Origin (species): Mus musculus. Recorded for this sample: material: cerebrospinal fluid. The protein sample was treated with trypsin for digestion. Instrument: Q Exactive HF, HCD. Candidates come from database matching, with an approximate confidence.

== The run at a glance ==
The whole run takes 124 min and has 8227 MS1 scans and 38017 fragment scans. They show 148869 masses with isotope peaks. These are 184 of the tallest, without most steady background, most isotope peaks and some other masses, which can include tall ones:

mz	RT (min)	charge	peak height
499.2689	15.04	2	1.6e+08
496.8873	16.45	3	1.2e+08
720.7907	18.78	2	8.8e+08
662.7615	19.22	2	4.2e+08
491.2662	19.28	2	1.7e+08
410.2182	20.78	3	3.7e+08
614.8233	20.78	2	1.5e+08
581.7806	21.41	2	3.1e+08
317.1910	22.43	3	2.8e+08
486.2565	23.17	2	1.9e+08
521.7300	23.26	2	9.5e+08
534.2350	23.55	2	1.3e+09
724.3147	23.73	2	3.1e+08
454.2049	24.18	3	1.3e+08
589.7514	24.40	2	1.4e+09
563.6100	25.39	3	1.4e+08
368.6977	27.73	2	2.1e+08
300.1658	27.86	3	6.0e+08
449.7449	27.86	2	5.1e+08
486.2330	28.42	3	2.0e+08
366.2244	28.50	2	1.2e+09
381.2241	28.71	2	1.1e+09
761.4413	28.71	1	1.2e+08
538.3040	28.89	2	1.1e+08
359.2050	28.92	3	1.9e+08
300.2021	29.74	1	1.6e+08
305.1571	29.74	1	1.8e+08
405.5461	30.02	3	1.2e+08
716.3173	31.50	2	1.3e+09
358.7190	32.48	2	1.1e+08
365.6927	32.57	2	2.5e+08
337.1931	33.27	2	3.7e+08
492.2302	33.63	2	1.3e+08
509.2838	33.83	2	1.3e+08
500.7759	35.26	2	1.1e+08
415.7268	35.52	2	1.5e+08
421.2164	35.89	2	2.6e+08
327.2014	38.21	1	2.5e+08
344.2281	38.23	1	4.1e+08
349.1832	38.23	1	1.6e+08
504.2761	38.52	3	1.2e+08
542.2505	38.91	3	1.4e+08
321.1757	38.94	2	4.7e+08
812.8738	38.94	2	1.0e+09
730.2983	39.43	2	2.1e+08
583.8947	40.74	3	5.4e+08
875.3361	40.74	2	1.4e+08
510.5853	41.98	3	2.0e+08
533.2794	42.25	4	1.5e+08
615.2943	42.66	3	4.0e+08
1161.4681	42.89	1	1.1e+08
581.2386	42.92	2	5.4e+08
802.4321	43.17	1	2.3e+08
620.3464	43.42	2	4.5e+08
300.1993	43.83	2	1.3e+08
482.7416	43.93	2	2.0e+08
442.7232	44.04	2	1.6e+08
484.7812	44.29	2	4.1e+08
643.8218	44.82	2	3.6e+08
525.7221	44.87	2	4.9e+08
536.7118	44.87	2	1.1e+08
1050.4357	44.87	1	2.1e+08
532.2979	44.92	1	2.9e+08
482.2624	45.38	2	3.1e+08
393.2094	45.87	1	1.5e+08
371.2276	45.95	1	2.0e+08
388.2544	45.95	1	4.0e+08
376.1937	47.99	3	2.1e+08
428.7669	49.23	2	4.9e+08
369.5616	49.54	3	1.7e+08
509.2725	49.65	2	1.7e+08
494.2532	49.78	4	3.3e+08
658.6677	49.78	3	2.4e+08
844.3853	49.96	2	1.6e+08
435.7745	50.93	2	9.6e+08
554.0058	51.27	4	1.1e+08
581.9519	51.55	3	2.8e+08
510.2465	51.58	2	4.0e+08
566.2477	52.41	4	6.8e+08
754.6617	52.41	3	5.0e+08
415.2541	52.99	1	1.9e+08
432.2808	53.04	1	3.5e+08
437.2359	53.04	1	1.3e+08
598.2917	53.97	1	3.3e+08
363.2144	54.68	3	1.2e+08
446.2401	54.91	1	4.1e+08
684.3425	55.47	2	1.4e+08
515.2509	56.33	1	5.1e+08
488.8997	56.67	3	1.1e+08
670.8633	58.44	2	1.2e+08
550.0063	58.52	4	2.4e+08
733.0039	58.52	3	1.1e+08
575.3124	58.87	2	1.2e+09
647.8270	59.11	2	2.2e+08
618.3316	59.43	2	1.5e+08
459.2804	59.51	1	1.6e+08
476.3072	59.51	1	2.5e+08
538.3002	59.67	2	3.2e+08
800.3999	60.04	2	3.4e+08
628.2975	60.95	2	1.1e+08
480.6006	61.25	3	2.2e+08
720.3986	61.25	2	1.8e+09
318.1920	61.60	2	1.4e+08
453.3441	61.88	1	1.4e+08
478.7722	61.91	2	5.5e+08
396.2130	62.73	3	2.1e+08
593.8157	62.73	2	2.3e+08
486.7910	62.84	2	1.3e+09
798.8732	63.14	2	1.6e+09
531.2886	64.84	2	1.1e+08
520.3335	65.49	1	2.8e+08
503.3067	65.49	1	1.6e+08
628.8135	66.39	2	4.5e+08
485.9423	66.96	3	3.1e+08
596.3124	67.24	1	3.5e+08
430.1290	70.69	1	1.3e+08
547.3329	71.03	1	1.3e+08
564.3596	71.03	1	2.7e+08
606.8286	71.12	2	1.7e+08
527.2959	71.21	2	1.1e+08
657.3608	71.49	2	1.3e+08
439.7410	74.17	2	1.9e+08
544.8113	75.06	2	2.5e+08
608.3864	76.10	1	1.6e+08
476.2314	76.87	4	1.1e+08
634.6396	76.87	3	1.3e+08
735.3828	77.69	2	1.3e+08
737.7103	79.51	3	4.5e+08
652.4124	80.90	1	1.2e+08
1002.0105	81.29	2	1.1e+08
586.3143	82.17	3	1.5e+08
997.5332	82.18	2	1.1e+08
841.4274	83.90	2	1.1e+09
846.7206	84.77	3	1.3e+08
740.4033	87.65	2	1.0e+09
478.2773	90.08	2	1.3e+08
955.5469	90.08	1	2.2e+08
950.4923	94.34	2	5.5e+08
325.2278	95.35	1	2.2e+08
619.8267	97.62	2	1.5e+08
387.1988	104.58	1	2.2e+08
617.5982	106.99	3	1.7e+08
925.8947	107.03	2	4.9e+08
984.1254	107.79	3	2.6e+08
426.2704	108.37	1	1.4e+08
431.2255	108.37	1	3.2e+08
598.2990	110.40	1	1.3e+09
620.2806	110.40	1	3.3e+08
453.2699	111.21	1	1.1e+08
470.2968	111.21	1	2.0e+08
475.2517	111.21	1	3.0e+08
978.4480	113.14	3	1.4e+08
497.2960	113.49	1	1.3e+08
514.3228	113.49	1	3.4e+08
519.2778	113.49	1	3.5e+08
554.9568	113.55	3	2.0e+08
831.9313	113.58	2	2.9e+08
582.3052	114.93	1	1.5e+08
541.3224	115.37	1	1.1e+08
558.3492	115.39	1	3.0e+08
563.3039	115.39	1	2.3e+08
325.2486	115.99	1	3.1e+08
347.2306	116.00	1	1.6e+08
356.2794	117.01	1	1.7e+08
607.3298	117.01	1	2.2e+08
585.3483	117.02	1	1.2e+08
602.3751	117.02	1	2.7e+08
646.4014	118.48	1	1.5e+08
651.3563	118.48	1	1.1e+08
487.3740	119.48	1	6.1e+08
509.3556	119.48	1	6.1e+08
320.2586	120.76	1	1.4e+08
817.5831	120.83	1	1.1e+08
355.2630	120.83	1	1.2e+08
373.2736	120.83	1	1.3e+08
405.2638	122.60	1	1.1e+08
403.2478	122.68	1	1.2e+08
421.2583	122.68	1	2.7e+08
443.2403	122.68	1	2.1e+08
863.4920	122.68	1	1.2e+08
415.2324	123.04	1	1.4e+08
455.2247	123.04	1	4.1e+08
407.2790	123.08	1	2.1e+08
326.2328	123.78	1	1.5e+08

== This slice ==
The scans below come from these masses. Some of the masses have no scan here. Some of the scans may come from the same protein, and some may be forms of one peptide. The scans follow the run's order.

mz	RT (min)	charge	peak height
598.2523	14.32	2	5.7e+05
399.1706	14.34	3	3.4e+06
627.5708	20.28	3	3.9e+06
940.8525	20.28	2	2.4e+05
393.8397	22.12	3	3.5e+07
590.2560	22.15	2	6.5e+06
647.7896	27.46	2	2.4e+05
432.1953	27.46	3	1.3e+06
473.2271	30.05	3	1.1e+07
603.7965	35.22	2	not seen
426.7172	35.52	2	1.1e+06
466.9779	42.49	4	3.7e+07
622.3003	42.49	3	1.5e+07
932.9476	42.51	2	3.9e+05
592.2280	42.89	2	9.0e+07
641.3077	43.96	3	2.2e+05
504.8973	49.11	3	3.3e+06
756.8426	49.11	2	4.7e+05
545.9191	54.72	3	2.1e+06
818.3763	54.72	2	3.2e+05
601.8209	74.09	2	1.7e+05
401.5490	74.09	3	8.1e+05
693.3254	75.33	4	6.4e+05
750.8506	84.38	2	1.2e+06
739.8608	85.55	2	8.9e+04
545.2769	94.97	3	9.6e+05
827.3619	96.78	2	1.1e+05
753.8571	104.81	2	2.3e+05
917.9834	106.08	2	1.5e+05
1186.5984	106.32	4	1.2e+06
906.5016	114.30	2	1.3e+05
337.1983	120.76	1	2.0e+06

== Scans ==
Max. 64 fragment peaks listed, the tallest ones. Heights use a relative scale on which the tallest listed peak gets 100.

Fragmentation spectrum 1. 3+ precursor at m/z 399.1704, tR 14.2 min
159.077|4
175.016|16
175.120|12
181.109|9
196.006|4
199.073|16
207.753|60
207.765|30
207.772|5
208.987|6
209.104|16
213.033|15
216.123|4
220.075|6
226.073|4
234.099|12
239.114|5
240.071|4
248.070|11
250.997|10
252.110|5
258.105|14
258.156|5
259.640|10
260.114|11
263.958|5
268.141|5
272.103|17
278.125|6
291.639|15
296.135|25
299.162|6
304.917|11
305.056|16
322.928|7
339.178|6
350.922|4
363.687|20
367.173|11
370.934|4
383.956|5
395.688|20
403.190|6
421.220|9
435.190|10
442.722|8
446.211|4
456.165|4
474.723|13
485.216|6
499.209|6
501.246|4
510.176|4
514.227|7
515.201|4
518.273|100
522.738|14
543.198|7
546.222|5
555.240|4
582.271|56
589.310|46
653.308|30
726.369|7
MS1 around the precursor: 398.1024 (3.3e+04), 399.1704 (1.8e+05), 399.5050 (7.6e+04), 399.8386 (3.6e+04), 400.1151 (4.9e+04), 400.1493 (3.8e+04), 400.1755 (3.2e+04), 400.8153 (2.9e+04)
Best match: SC[Carbamidomethyl]GTHAPYM[Oxidation]R, probability 0.98
Source protein: Autotaxin (Enpp2, Q9R1E6)
Annotation: y1 (175.120), a2 (220.075), b2 (248.070), y2-64 (258.156), y4-64^2 (259.640), b5^2 (272.103), int(GTH-18) (278.125), y4^2 (291.639), int(GTH) (296.135), y6-64^2 (363.687), int(GTHA) (367.173), y6^2 (395.688), y3-64 (421.220), y8-64^2 (442.722), y7^2 (446.211), int(C[Carbamidomethyl]GTH) (456.165), y8^2 (474.723), y3 (485.216), a5 (515.201), y4-64 (518.273), b5 (543.198), y9-17^2 (546.222), y4 (582.271), y5-64 (589.310), y5 (653.308), y6-64 (726.369)

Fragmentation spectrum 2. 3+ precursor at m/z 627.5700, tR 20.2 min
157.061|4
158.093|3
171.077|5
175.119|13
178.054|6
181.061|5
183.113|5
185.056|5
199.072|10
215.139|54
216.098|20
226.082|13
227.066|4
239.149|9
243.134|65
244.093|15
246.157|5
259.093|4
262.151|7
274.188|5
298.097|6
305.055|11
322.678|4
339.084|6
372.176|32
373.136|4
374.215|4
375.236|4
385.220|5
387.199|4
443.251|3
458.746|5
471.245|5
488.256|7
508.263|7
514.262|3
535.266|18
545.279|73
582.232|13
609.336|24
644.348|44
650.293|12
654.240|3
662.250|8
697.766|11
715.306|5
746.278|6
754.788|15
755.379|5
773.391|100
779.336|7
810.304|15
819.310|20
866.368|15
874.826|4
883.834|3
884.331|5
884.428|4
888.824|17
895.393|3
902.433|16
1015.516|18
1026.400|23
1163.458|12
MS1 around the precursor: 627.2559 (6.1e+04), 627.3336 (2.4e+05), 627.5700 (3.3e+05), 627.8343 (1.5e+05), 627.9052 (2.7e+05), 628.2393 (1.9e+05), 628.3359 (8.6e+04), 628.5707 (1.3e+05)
Best match: NEENAC[Carbamidomethyl]HC[Carbamidomethyl]SEDC[Carbamidomethyl]LSR, probability 0.99
Source protein: Autotaxin (Enpp2, Q9R1E6)
Annotation: y1-17 (158.093), y1 (175.119), a2 (216.098), b2-18 (226.082), b2-17 (227.066), b2 (244.093), y2 (262.151), b3 (373.136), y3 (375.236), y4 (535.266), y9^2 (582.232), y5 (650.293), y10^2 (662.250), y11^2 (697.766), y12-17^2 (746.278), y12^2 (754.788), y6 (779.336), y13-18^2 (810.304), y13^2 (819.310), y7 (866.368), y14-18^2 (874.826), y14^2 (883.834), y14^2 iso1 (884.331), y8 (1026.400), y9 (1163.458)

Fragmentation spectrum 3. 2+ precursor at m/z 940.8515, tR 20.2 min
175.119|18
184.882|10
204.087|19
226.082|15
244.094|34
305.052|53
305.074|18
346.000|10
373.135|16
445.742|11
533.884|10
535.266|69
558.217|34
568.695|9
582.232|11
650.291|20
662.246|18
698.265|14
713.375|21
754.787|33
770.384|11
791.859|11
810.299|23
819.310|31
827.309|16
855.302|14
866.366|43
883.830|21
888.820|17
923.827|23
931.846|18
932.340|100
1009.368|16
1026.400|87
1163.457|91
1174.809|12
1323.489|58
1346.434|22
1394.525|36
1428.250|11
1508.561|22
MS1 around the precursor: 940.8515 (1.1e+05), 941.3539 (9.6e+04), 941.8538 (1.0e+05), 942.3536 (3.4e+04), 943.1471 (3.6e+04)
Same neutral mass as scan 2, in a different charge state and at about the same time. The peaks in common include scan 2's y7, y8, y9, y9^2, y10^2, y12^2, y13^2 and y14^2.
Best match: NEENAC[Carbamidomethyl]HC[Carbamidomethyl]SEDC[Carbamidomethyl]LSR, probability 0.99
Source protein: Autotaxin (Enpp2, Q9R1E6)
Annotation: y1 (175.119), b2-18 (226.082), b2 (244.094), b3 (373.135), y4 (535.266), b5 (558.217), y9^2 (582.232), y5 (650.291), y10^2 (662.246), y12^2 (754.787), y13-18^2 (810.299), y13^2 (819.310), a7 (827.309), b7 (855.302), y7 (866.366), y14^2 (883.830), parent-18^2 (931.846), parent-17^2 (932.340), y8-17 (1009.368), y8 (1026.400), y9 (1163.457), y10 (1323.489), b11 (1346.434), y11 (1394.525), y12 (1508.561)

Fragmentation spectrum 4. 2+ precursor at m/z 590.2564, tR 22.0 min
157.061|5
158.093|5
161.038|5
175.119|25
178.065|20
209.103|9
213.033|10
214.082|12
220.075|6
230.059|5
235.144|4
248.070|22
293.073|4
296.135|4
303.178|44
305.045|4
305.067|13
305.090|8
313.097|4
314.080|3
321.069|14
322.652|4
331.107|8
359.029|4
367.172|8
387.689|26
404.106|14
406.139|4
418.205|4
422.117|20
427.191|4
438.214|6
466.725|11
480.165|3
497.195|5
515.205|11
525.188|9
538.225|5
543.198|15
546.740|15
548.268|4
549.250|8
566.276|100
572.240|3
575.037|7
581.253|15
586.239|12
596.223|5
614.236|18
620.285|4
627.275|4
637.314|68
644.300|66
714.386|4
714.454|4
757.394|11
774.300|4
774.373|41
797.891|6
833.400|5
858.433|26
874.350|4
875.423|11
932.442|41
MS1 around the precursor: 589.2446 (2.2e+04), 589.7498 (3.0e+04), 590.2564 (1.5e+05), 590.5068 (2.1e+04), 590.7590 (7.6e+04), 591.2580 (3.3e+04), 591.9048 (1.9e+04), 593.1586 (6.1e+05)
Compared with scan 1, the neutral mass is about 15.99 Da lighter. The peaks in common include that scan's b2, b5 and y1. Shifted by that mass, divided by the ion's charge: scan 1's y4 to 566.276, y5 to 637.314, y6^2 to 387.689, y7^2 to 438.214, y8^2 to 466.725.
Best match: SC[Carbamidomethyl]GTHAPYMR, probability 0.99
Source protein: Autotaxin (Enpp2, Q9R1E6)
Annotation: y1-17 (158.093), y1 (175.119), int(HA) (209.103), a2 (220.075), b2-18 (230.059), b2 (248.070), int(GTH) (296.135), b3 (305.090), int(GTHA) (367.172), y6^2 (387.689), b4 (406.139), y7^2 (438.214), y8^2 (466.725), a5 (515.205), b5-18 (525.188), y9-17^2 (538.225), b5 (543.198), y9^2 (546.740), y4-18 (548.268), y4-17 (549.250), y4 (566.276), parent-18^2 (581.253), a6 (586.239), b6-18 (596.223), b6 (614.236), y5-17 (620.285), y5 (637.314), y6 (774.373), b8 (874.350), y7 (875.423), y8 (932.442)

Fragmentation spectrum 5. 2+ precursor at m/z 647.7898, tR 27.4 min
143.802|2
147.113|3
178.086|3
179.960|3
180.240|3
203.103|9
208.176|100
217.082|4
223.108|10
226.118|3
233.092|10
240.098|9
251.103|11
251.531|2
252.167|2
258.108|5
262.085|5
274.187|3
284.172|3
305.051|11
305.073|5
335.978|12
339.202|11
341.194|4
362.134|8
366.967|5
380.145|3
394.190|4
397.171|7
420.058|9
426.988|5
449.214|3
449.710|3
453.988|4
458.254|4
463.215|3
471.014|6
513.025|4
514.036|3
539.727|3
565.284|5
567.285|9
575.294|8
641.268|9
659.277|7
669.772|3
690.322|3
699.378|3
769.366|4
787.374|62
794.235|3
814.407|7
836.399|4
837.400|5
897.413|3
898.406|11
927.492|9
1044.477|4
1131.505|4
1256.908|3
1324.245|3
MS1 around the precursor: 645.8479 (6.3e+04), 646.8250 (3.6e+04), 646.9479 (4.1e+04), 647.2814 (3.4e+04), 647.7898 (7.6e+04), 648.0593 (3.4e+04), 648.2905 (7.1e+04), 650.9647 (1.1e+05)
Best match: YSEQPDFSGHK, probability 0.99
Source protein: Autotaxin (Enpp2, Q9R1E6)
Annotation: y1 (147.113), a2 (223.108), b2-18 (233.092), b2 (251.103), y2 (284.172), y3 (341.194), b3-18 (362.134), b3 (380.145), y7^2 (394.190), y8-18^2 (449.214), y8-17^2 (449.710), y5 (575.294), int(PDFSGH) (641.268), y6 (690.322), y7-18 (769.366), y7 (787.374), y8-17 (898.406), y9 (1044.477), y10 (1131.505)

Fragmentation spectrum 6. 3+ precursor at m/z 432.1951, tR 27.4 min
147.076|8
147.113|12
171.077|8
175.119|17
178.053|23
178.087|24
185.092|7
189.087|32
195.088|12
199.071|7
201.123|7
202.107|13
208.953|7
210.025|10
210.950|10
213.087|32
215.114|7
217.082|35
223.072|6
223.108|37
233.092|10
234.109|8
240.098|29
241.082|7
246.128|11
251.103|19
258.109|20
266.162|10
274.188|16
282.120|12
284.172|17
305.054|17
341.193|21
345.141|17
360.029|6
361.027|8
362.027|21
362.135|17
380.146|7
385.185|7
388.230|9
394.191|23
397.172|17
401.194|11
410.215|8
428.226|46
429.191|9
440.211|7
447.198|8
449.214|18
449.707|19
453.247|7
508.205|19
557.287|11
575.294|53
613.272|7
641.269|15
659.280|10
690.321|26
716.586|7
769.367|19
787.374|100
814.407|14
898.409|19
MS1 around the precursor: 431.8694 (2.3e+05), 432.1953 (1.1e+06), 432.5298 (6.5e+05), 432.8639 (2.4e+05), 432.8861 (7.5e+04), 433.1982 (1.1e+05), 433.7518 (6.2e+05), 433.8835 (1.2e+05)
Same neutral mass as scan 5, in a different charge state and at about the same time. Shared peaks include that scan's b3, y1, y2, y3, y5, y6, y7 and y7^2.
Best match: YSEQPDFSGHK, probability 0.99
Source protein: Autotaxin (Enpp2, Q9R1E6)
Annotation: y1 (147.113), int(PD-28) (185.092), int(SE-28) (189.087), int(GH) (195.088), int(SE-18) (199.071), int(PD) (213.087), int(SE) (217.082), a2 (223.108), b2-18 (233.092), int(EQ-18) (240.098), b2 (251.103), int(EQ) (258.109), y2-18 (266.162), int(SGH) (282.120), y2 (284.172), y3 (341.193), int(SEQ) (345.141), b3-18 (362.135), b3 (380.146), y7-18^2 (385.185), y7^2 (394.191), y4-18 (410.215), y4 (428.226), int(FSGH) (429.191), y8-18^2 (449.214), y8-17^2 (449.707), b4 (508.205), y5-18 (557.287), y5 (575.294), int(PDFSGH) (641.269), y6 (690.321), y7-18 (769.367), y7 (787.374), y8-17 (898.409)

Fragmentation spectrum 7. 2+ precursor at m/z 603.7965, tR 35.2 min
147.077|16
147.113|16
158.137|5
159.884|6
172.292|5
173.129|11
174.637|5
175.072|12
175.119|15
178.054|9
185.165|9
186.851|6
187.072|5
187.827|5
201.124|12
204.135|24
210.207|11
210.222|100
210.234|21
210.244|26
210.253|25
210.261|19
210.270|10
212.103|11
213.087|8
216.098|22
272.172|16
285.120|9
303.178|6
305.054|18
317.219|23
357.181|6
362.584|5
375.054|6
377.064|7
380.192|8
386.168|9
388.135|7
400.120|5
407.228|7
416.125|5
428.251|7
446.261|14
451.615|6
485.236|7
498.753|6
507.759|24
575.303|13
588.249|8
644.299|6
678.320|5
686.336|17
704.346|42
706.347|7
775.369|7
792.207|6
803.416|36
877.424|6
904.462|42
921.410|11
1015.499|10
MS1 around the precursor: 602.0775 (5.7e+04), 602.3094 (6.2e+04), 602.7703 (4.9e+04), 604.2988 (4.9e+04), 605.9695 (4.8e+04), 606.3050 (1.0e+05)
Best match: SSQTVEEELGK, probability 0.99
Source protein: Glycosylation-dependent cell adhesion molecule 1 (Glycam1, Q02596)
Annotation: a2 (147.077), y1 (147.113), b2 (175.072), y2 (204.135), b3-18 (285.120), y3 (317.219), b4-18 (386.168), int(EEE) (388.135), y4-18 (428.251), y4 (446.261), b5-18 (485.236), y9-18^2 (507.759), y5 (575.303), y6-18 (686.336), y6 (704.346), y7 (803.416), y8 (904.462), y9-17 (1015.499)

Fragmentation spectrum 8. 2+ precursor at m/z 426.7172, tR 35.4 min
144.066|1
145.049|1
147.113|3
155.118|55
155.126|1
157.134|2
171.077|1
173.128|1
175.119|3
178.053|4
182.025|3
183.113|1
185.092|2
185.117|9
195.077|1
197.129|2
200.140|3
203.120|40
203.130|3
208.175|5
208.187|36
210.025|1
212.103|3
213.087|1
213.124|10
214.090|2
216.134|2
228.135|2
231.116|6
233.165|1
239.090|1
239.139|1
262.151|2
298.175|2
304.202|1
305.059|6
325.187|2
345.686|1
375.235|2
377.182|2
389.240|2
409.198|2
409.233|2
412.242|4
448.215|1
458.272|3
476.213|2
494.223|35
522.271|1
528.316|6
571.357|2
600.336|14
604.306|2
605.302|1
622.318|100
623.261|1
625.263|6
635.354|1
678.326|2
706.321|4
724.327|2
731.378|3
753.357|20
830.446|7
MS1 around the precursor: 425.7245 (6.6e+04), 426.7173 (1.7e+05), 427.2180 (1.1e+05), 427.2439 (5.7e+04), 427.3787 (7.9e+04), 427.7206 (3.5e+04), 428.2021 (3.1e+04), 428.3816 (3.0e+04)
Best match: VMPNIEK plus a sodium ion in place of a proton (+21.982 Da), site not determined, probability 0.70; else none of these, probability 0.30
Source protein: Autotaxin (Enpp2, Q9R1E6), if the peptide is right
Annotation: y1 (147.113), a2 (203.120), b2 (231.116), int(PNI) (325.187), y6^2 (377.182), int(PNIE[Cation:Na]) (476.213), y5-18 (604.306), y5 (622.318), a6 (678.326), b6 (706.321), y6 (753.357)

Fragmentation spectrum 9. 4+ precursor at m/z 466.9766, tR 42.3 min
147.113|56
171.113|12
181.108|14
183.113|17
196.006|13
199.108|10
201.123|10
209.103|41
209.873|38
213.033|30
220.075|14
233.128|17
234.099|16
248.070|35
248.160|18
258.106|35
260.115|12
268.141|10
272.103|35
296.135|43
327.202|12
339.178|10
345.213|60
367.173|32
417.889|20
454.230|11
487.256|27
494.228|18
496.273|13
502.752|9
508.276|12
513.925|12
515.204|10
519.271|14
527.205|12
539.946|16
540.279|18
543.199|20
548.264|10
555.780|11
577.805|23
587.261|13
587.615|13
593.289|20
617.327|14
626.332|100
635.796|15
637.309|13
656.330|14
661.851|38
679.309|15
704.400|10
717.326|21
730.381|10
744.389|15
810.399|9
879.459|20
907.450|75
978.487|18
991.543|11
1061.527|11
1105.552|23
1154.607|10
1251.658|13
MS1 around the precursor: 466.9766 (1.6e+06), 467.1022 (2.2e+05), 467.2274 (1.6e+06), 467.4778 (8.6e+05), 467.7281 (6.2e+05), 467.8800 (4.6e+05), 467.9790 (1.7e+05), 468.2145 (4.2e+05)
Against scan 4, this peptide measures about 685.38 Da heavier. The peaks in common include that scan's b2 and b5. Shifted by that mass, divided by the ion's charge: scan 4's y4 to 1251.658 (y10 here), y6^2 to 730.381 (y12^2 here).
Best match: SC[Carbamidomethyl]GTHAPYMRPVYPTK, probability 0.99
Source protein: Autotaxin (Enpp2, Q9R1E6)
Annotation: y1 (147.113), int(PT-28) (171.113), int(HA-28) (181.108), int(PT) (199.108), int(HA) (209.103), a2 (220.075), b2 (248.070), y2 (248.160), b5^2 (272.103), int(GTH) (296.135), y3-18 (327.202), y3 (345.213), int(GTHA) (367.173), y10^3 (417.889), y12^3 (487.256), y8^2 (496.273), y4 (508.276), a5 (515.204), y14^3 (539.946), y14^3 iso1 (540.279), b5 (543.199), int(PYMR) (548.264), y9^2 (577.805), y15^3 (593.289), y10-18^2 (617.327), y10^2 (626.332), y11^2 (661.851), b12^2 (679.309), y6 (704.400), y12^2 (730.381), int(PYMRPV) (744.389), y8 (991.543), y9 (1154.607), y10 (1251.658)

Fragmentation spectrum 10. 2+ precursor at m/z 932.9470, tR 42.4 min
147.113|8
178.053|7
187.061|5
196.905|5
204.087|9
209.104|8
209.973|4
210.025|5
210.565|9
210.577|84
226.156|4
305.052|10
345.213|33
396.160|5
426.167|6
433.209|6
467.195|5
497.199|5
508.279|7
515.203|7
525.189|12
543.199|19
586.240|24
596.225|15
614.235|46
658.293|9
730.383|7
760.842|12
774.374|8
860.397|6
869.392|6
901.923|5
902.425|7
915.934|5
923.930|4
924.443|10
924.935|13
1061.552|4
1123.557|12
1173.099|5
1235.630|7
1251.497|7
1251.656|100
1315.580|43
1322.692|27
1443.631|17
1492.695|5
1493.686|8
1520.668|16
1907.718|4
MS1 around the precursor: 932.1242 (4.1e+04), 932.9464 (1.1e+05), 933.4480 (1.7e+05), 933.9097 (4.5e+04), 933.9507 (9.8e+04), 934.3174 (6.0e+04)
The same neutral mass as scan 9, in a different charge state and at about the same time. Shared peaks include scan 9's b5, y1, y3, y4, y10 and y12^2.
Best match: SC[Carbamidomethyl]GTHAPYMRPVYPTK, probability 0.90
Source protein: Autotaxin (Enpp2, Q9R1E6)
Annotation: y1 (147.113), int(HA) (209.104), y3 (345.213), y4 (508.279), a5 (515.203), b5-18 (525.189), b5 (543.199), a6 (586.240), b6-18 (596.225), b6 (614.235), y12^2 (730.383), b13^2 (760.842), y10 (1251.656), y11 (1322.692), b13 (1520.668)

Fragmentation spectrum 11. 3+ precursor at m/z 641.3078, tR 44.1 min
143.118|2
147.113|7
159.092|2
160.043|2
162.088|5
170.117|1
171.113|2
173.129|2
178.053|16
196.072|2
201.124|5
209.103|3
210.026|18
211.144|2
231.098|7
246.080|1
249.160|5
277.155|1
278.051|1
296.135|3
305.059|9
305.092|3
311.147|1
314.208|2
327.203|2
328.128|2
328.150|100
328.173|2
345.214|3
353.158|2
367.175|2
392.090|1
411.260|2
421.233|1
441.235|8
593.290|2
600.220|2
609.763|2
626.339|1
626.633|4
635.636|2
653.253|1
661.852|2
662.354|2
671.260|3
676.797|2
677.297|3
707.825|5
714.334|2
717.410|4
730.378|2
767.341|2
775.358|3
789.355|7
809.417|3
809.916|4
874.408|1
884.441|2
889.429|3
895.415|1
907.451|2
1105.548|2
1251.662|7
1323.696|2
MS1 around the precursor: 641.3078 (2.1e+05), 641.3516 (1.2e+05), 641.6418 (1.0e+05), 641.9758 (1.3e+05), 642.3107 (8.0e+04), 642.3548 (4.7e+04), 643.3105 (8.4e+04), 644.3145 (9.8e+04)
Compared with scan 10, the neutral mass is about 57.02 Da heavier. Shared peaks include scan 10's y1, y3, y10 and y12^2. Shifted by that mass, divided by the ion's charge: that scan's b5 to 600.220, b6 to 671.260, b13^2 to 789.355.
Best match: [Carbamidomethyl]-SC[Carbamidomethyl]GTHAPYMRPVYPTK, probability 0.80; else none of these, probability 0.20
Source protein: Autotaxin (Enpp2, Q9R1E6), if the peptide is right
Annotation: y1 (147.113), b2 (305.092), y3-18 (327.203), y3 (345.214), y15^3 (593.290), b5 (600.220), b10^2 (609.763), y10^2 (626.339), parent-17^3 (635.636), b6-18 (653.253), y11^2 (661.852), y11^2 iso1 (662.354), b6 (671.260), b12^2 (707.825), y12^2 (730.378), b13^2 (789.355), y14^2 (809.417), y14^2 iso1 (809.916), y15^2 (889.429), y10 (1251.662)

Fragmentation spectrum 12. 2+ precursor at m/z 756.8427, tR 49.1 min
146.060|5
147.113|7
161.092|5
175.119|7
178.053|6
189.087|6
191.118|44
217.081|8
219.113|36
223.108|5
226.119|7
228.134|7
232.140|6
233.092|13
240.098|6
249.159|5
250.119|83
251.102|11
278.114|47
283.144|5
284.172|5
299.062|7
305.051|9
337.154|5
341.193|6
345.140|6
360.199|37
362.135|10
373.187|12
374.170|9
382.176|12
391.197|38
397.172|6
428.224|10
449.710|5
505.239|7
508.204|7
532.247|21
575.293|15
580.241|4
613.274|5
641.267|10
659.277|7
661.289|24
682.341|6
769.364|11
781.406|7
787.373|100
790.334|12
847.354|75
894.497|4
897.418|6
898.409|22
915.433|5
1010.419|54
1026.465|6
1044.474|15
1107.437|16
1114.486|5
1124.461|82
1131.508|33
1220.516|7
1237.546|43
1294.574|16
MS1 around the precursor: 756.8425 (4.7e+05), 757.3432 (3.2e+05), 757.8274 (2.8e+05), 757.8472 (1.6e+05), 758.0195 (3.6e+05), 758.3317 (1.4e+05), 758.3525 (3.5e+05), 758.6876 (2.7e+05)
Compared with scan 5, the neutral mass is about 218.11 Da heavier. The peaks in common include scan 5's y1, y2, y3, y5, y7, y9 and y10.
Best match: AFYSEQPDFSGHK, probability 0.99
Source protein: Autotaxin (Enpp2, Q9R1E6)
Annotation: y1 (147.113), a2 (191.118), b2 (219.113), y2 (284.172), y6-17^2 (337.154), y3 (341.193), int(SEQ) (345.140), b3 (382.176), y4 (428.224), y8-17^2 (449.710), int(YSEQ) (508.204), y5 (575.293), b5-18 (580.241), int(PDFSGH) (641.267), y7-18 (769.364), y7 (787.373), y8-18 (897.418), y8-17 (898.409), y8 (915.433), y9-18 (1026.465), y9 (1044.474), y10-17 (1114.486), y10 (1131.508), y11 (1294.574)

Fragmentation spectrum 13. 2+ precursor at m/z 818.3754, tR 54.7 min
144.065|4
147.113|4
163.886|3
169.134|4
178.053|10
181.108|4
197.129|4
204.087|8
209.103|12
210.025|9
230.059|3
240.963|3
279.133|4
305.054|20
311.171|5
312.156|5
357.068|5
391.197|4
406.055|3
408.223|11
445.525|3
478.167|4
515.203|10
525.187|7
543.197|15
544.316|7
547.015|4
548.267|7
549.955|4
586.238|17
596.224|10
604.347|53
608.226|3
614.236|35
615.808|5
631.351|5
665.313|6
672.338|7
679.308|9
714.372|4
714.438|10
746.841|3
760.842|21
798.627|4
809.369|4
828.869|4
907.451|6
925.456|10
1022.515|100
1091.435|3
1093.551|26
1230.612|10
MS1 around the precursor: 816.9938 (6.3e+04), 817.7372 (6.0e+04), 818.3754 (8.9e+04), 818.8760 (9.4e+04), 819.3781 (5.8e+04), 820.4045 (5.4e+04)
Compared with scan 9, the neutral mass is about 229.14 Da lighter. The peaks in common include that scan's b5 and b12^2. Moved by the same mass, divided by the ion's charge: scan 9's y4 to 279.133 (y2 here), y9 to 925.456 (y7 here), y10 to 1022.515 (y8 here), y12^2 to 615.808 (y10^2 here).
Best match: SC[Carbamidomethyl]GTHAPYMRPVYP, probability 0.99
Source protein: Autotaxin (Enpp2, Q9R1E6)
Annotation: int(PV-28) (169.134), int(HA-28) (181.108), int(PV) (197.129), int(HA) (209.103), b2-18 (230.059), y2 (279.133), a5 (515.203), b5-18 (525.187), b5 (543.197), int(PYMR) (548.267), a6 (586.238), b6-18 (596.224), b6 (614.236), y10^2 (615.808), y5 (631.351), b12^2 (679.308), b13^2 (760.842), parent-18^2 (809.369), y7 (925.456), y8 (1022.515), y9 (1093.551), y10 (1230.612)

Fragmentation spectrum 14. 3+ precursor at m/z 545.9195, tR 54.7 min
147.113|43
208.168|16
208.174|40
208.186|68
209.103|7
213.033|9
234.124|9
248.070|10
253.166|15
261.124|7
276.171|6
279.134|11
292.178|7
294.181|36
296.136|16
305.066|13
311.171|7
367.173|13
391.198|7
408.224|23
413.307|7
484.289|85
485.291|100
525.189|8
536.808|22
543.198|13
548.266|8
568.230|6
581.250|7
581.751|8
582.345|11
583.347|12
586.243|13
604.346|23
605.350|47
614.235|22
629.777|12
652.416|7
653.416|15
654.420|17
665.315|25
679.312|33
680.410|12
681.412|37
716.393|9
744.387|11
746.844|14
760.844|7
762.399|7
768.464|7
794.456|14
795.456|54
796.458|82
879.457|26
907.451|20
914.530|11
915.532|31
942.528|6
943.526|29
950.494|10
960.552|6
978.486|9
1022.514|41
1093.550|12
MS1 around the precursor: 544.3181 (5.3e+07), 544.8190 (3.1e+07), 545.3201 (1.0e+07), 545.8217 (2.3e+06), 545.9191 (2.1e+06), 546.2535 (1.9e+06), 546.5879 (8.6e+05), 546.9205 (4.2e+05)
The same neutral mass as scan 13, at another charge and at about the same time. The peaks in common include scan 13's b5, b6, b12^2, b13^2, y2, y8 and y9.
Best match: SC[Carbamidomethyl]GTHAPYMRPVYP, probability 0.90
Source protein: Autotaxin (Enpp2, Q9R1E6)
Annotation: b2 (248.070), y2-18 (261.124), y2 (279.134), b5-18 (525.189), b5 (543.198), b10^2 (581.250), b10^2 iso1 (581.751), a6 (586.243), b6 (614.235), b11^2 (629.777), b12^2 (679.312), b13^2 (760.844), y6 (762.399), y8 (1022.514), y9 (1093.550)

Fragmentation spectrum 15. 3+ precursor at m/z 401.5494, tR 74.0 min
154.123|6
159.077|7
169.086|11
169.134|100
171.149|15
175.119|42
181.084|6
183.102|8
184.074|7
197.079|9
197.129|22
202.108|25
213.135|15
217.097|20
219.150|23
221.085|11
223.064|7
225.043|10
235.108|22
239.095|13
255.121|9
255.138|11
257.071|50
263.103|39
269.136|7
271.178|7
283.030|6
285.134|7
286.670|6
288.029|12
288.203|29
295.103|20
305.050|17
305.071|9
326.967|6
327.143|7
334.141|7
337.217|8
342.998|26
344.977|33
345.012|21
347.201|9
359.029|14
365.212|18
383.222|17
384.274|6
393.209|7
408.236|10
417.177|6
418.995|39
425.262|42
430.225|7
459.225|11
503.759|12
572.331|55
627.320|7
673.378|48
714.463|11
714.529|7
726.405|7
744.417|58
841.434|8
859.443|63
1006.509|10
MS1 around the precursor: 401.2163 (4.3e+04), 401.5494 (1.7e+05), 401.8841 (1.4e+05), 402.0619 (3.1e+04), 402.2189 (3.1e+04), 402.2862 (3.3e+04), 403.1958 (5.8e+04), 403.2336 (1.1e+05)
Best match: PVFDATFHLR, probability 0.99
Source protein: Autotaxin (Enpp2, Q9R1E6)
Annotation: a2 (169.134), y1 (175.119), b2 (197.129), y3^2 (213.135), int(FD-28) (235.108), int(FD) (263.103), y2-17 (271.178), int(FH) (285.134), y4^2 (286.670), y2 (288.203), int(FDA) (334.141), y3-17 (408.236), y3 (425.262), y7^2 (430.225), b4 (459.225), y8^2 (503.759), y4 (572.331), y5 (673.378), y6-18 (726.405), y6 (744.417), y7-18 (841.434), y7 (859.443), y8 (1006.509)

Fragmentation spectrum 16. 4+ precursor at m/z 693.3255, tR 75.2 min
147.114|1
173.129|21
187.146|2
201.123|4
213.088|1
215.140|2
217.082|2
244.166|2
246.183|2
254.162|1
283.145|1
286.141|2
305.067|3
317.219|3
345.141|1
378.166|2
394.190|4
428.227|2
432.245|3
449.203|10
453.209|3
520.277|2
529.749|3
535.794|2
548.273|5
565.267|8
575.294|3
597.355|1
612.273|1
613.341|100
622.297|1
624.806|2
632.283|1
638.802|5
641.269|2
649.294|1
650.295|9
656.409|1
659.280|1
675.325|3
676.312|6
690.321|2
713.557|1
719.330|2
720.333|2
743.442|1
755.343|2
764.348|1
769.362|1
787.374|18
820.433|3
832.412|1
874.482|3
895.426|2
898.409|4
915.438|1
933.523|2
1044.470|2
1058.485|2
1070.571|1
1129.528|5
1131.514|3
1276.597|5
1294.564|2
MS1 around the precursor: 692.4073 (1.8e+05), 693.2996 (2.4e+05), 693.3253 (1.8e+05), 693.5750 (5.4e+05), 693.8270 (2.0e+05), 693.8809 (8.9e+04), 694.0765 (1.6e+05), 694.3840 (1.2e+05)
Against scan 12, the neutral mass is about 1257.60 Da heavier. Shared peaks include that scan's y1, y4, y5, y7, y8, y9, y10 and y11.
Best match: SLPDNERPSVYAFYSEQPDFSGHK, probability 0.90
Source protein: Autotaxin (Enpp2, Q9R1E6)
Annotation: y1 (147.114), a2 (173.129), b2 (201.123), int(SEQ) (345.141), y7^2 (394.190), y4 (428.227), b10^2 (548.273), y5 (575.294), int(PDNER) (612.273), int(PDFSGH) (641.269), y6 (690.321), y7-18 (769.362), y7 (787.374), y8-17 (898.409), y8 (915.438), y9 (1044.470), y10 (1131.514), y22-18^2 (1276.597), y11 (1294.564)

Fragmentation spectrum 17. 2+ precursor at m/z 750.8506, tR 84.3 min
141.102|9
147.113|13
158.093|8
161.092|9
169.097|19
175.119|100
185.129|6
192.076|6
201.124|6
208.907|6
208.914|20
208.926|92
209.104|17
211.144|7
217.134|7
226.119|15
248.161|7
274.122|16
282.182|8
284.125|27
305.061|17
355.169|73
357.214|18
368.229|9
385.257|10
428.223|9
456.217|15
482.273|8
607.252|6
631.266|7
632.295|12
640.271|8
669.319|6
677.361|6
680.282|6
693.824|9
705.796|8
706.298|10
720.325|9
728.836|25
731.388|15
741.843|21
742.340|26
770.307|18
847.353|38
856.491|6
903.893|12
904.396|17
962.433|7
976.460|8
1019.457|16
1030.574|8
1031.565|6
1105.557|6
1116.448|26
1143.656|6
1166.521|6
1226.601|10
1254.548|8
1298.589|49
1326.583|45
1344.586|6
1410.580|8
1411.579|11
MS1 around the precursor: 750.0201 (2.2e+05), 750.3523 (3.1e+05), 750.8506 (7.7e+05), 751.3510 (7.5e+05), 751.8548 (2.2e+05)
Best match: YGPFGPEMTNPLR + a sodium ion in place of a proton (+21.982 Da) (site open), probability 0.30; else none of these, probability 0.70
Source protein: Autotaxin (Enpp2, Q9R1E6), if the peptide is right
Annotation: y1-17 (158.093), y1 (175.119), y3-17 (368.229), y3 (385.257), y4-17 (482.273), y11-17^2 (632.295), y12^2 (669.319), y6 (731.388), parent-18^2 (741.843), parent-17^2 (742.340), b7 (770.307), y8-17 (962.433), y9-17 (1019.457), b10 (1116.448), y10-17 (1166.521), a12 (1298.589), b12 (1326.583)

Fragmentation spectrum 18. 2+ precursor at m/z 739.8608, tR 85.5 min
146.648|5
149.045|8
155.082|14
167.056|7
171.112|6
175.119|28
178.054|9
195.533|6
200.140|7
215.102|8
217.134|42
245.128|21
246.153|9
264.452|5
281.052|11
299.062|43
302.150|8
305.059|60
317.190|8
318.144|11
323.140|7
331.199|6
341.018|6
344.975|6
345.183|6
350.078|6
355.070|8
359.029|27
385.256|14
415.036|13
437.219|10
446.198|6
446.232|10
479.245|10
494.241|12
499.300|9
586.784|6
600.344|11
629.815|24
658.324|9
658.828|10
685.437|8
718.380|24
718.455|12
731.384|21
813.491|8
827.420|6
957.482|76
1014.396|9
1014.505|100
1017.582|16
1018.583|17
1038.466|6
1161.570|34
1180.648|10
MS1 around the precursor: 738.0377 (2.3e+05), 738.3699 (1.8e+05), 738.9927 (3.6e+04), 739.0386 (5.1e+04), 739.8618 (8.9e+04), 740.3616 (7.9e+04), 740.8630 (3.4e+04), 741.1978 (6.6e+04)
Best match: YGPFGPEMTNPLR, probability 0.99
Source protein: Autotaxin (Enpp2, Q9R1E6)
Annotation: y1 (175.119), int(GPF) (302.150), b3 (318.144), y3 (385.256), y8^2 (479.245), y4 (499.300), y5 (600.344), y11^2 (629.815), y12^2 (658.324), y12^2 iso1 (658.828), y6 (731.384), y8 (957.482), y9 (1014.505), y10 (1161.570)

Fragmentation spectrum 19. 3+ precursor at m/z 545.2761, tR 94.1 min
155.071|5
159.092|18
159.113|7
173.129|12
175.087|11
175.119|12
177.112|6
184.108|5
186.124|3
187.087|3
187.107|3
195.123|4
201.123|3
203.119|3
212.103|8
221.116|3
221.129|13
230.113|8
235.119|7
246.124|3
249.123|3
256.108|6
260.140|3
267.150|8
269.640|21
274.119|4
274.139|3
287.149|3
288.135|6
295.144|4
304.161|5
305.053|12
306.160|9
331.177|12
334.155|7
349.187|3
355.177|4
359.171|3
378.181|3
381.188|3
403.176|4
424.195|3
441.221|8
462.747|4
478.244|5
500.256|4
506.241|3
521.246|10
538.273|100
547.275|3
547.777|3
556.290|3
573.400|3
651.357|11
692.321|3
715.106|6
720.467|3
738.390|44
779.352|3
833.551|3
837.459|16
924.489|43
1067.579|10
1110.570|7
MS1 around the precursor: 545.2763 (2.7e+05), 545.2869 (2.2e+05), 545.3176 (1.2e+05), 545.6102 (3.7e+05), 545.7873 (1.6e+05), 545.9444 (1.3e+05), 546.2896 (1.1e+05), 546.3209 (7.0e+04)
Best match: AGTFFWSVSIPHER, probability 0.99
Source protein: Autotaxin (Enpp2, Q9R1E6)
Annotation: imm W (159.092), int(SV-28) (159.113), int(SI-28) (173.129), y1 (175.119), int(SV) (187.107), int(SI) (201.123), b3-18 (212.103), y3^2 (221.116), int(TF-28) (221.129), b3 (230.113), int(PH) (235.119), int(WS-28) (246.124), int(TF) (249.123), int(WS-18) (256.108), int(FF-28) (267.150), y4^2 (269.640), int(WS) (274.119), int(SVS) (274.139), int(FF) (295.144), y2 (304.161), int(FW-28) (306.160), int(FW) (334.155), b4-18 (359.171), y3-17 (424.195), y3 (441.221), y8^2 (462.747), b5-18 (506.241), y4-17 (521.246), y4 (538.273), y9-17^2 (547.275), y9-17^2 iso1 (547.777), y5 (651.357), b6-18 (692.321), y6 (738.390), b7-18 (779.352), y7 (837.459), y8 (924.489), y9 (1110.570)

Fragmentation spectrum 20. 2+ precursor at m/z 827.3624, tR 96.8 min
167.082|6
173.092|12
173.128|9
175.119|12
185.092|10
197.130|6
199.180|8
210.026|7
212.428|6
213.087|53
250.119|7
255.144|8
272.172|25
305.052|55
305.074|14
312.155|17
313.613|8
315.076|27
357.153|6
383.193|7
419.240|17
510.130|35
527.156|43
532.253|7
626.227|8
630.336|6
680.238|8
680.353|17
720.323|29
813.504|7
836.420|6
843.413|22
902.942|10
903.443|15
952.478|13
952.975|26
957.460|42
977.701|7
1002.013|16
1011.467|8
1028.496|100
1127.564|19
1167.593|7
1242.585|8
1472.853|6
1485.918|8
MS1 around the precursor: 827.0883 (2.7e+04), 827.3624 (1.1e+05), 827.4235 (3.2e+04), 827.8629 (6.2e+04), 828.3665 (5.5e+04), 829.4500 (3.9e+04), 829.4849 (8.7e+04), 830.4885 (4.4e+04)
Best match: C[Carbamidomethyl]GN[Ammonia-loss]PDVANYNFFPR, probability 0.75; else none of these, probability 0.25
Source protein: 72 kDa type IV collagenase (Mmp2, P33434), if the peptide is right
Annotation: y1 (175.119), int(PD-28) (185.092), int(PD) (213.087), y2-17 (255.144), y2 (272.172), int(PDV) (312.155), b3 (315.076), int(PDVA) (383.193), y3 (419.240), b5-17 (510.130), b5 (527.156), b6 (626.227), b7-17 (680.238), y5 (680.353), y6 (843.413), y7 (957.460), y8-17 (1011.467), y8 (1028.496), y9 (1127.564), y10 (1242.585)

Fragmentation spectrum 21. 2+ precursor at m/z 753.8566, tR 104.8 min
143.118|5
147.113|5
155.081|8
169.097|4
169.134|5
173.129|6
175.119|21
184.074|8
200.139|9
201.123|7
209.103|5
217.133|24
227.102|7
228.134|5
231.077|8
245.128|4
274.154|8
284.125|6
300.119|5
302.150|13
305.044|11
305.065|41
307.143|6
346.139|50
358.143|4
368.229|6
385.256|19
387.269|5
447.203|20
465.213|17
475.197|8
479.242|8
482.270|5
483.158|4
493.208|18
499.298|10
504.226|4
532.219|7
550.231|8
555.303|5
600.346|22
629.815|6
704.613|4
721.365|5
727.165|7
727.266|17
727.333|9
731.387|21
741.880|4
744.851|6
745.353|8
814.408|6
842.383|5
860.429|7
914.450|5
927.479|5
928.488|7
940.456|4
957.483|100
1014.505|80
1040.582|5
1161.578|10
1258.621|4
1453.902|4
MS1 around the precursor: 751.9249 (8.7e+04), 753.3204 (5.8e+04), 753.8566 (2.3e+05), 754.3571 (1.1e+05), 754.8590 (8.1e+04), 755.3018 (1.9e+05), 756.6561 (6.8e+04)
Against scan 18, this peptide measures about 27.99 Da heavier. Shared peaks include scan 18's y4, y5, y6, y8, y8^2, y9, y10 and y11^2. Moved by the same mass: scan 18's b3 to 346.139.
Best match: [Formyl]-YGPFGPEMTNPLR, probability 0.85; else none of these, probability 0.15
Source protein: Autotaxin (Enpp2, Q9R1E6)
Annotation: int(GP) (155.081), y1 (175.119), int(PF-28) (217.133), int(PE) (227.102), b2-18 (231.077), int(PF) (245.128), int(GPE) (284.125), int(GPF) (302.150), b3 (346.139), int(PEM) (358.143), y3-17 (368.229), y3 (385.256), a4 (465.213), b4-18 (475.197), y8^2 (479.242), y4-17 (482.270), b4 (493.208), y4 (499.298), b5-18 (532.219), b5 (550.231), y5 (600.346), y11^2 (629.815), y6 (731.387), parent-18^2 (744.851), parent-18^2 iso1 (745.353), y7 (860.429), y8-17 (940.456), y8 (957.483), y9 (1014.505), y10 (1161.578), y11 (1258.621)

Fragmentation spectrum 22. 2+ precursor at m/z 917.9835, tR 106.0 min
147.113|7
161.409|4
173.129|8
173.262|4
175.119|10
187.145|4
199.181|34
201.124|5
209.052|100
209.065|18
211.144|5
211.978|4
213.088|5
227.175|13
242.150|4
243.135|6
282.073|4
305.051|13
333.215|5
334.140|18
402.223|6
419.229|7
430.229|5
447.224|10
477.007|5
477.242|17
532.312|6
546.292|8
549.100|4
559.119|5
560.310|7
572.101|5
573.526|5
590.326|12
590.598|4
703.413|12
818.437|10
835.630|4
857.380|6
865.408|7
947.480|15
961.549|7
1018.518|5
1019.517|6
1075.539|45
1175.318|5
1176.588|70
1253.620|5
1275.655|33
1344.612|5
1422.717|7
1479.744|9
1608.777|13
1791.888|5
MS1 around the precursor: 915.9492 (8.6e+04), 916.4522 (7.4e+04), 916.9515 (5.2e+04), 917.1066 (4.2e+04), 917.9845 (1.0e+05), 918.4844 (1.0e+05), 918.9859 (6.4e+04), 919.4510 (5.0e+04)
Best match: IIEGFVTGAEDIISGASR, probability 0.99
Source protein: Glycosylation-dependent cell adhesion molecule 1 (Glycam1, Q02596)
Annotation: int(VT-28) (173.129), y1 (175.119), a2 (199.181), int(VT) (201.124), b2 (227.175), int(IE) (243.135), int(EGF) (334.140), int(IEGF) (447.224), y5 (477.242), a5 (532.312), b5 (560.310), y6 (590.326), y7 (703.413), y8 (818.437), y9 (947.480), y10 (1018.518), y10 iso1 (1019.517), y11 (1075.539), y12 (1176.588), y13 (1275.655), y14 (1422.717), y15 (1479.744), y16 (1608.777)

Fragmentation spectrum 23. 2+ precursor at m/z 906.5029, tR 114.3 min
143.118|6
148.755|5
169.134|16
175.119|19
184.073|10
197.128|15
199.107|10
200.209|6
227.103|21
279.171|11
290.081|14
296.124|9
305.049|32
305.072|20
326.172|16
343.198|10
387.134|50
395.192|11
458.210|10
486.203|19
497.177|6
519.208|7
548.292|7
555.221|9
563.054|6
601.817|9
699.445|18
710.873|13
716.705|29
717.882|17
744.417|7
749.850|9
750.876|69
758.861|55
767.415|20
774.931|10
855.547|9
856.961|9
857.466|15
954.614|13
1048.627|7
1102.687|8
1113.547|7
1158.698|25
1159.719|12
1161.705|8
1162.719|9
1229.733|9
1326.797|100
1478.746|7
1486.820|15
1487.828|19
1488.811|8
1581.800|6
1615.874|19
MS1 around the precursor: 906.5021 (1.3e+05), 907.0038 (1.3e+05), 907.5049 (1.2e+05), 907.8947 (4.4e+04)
Best match: VPEC[Carbamidomethyl]PAGFVRPPLIIF, probability 0.99
Source protein: Autotaxin (Enpp2, Q9R1E6)
Annotation: a2 (169.134), b2 (197.128), y2 (279.171), b3 (326.172), int(PEC[Carbamidomethyl]) (387.134), a4 (458.210), b4 (486.203), int(PEC[Carbamidomethyl]PA) (555.221), y6 (699.445), b13^2 (710.873), b14^2 (767.415), y7 (855.547), y15^2 (856.961), y15^2 iso1 (857.466), y8 (954.614), b10 (1113.547), y10 (1158.698), y11 (1229.733), y12 (1326.797), y13 (1486.820), y13 iso1 (1487.828), y14 (1615.874)

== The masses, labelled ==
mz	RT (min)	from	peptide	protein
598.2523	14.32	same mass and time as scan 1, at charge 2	SC[Carbamidomethyl]GTHAPYM[Oxidation]R	Enpp2
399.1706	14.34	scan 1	SC[Carbamidomethyl]GTHAPYM[Oxidation]R	Enpp2
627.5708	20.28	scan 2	NEENAC[Carbamidomethyl]HC[Carbamidomethyl]SEDC[Carbamidomethyl]LSR	Enpp2
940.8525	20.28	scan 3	NEENAC[Carbamidomethyl]HC[Carbamidomethyl]SEDC[Carbamidomethyl]LSR	Enpp2
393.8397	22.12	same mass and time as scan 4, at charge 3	SC[Carbamidomethyl]GTHAPYMR	Enpp2
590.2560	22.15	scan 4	SC[Carbamidomethyl]GTHAPYMR	Enpp2
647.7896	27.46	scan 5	YSEQPDFSGHK	Enpp2
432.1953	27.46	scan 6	YSEQPDFSGHK	Enpp2
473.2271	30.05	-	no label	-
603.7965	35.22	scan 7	SSQTVEEELGK	Glycam1
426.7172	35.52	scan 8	VMPNIEK plus a sodium ion in place of a proton (+21.982 Da), site not determined (uncertain)	Enpp2, if the peptide is right
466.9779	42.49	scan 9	SC[Carbamidomethyl]GTHAPYMRPVYPTK	Enpp2
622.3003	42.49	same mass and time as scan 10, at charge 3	SC[Carbamidomethyl]GTHAPYMRPVYPTK	Enpp2
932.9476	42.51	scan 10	SC[Carbamidomethyl]GTHAPYMRPVYPTK	Enpp2
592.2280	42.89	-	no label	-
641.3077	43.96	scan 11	[Carbamidomethyl]-SC[Carbamidomethyl]GTHAPYMRPVYPTK (uncertain)	Enpp2, if the peptide is right
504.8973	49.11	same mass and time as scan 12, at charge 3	AFYSEQPDFSGHK	Enpp2
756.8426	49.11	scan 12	AFYSEQPDFSGHK	Enpp2
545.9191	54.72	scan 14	SC[Carbamidomethyl]GTHAPYMRPVYP	Enpp2
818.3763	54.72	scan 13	SC[Carbamidomethyl]GTHAPYMRPVYP	Enpp2
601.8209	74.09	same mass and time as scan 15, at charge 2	PVFDATFHLR	Enpp2
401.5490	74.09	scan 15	PVFDATFHLR	Enpp2
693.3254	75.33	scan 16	SLPDNERPSVYAFYSEQPDFSGHK	Enpp2
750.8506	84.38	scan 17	YGPFGPEMTNPLR, carrying a sodium ion in place of a proton (+21.982 Da) at an undetermined site (only a guess)	Enpp2, if the peptide is right
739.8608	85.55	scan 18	YGPFGPEMTNPLR	Enpp2
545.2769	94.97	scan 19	AGTFFWSVSIPHER	Enpp2
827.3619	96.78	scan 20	C[Carbamidomethyl]GN[Ammonia-loss]PDVANYNFFPR (uncertain)	Mmp2, if the peptide is right
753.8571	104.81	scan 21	[Formyl]-YGPFGPEMTNPLR	Enpp2
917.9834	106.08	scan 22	IIEGFVTGAEDIISGASR	Glycam1
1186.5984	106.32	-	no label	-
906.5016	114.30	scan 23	VPEC[Carbamidomethyl]PAGFVRPPLIIF	Enpp2
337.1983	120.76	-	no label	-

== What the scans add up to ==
- Scans 1, 2, 3, 4, 5, 6, 9, 10, 12, 13, 14, 15, 16, 18, 19, 21 and 23: 11 peptides of Autotaxin (Enpp2, Q9R1E6). These scans cover residues 112-126, 153-168, 193-208, 235-244, 270-283 and 293-329 of its 862 residues. Scans 8, 11 and 17 may belong here too.
- Scans 7 and 22: 2 peptides of Glycosylation-dependent cell adhesion molecule 1 (Glycam1, Q02596). These scans cover residues 119-147 of its 151 residues.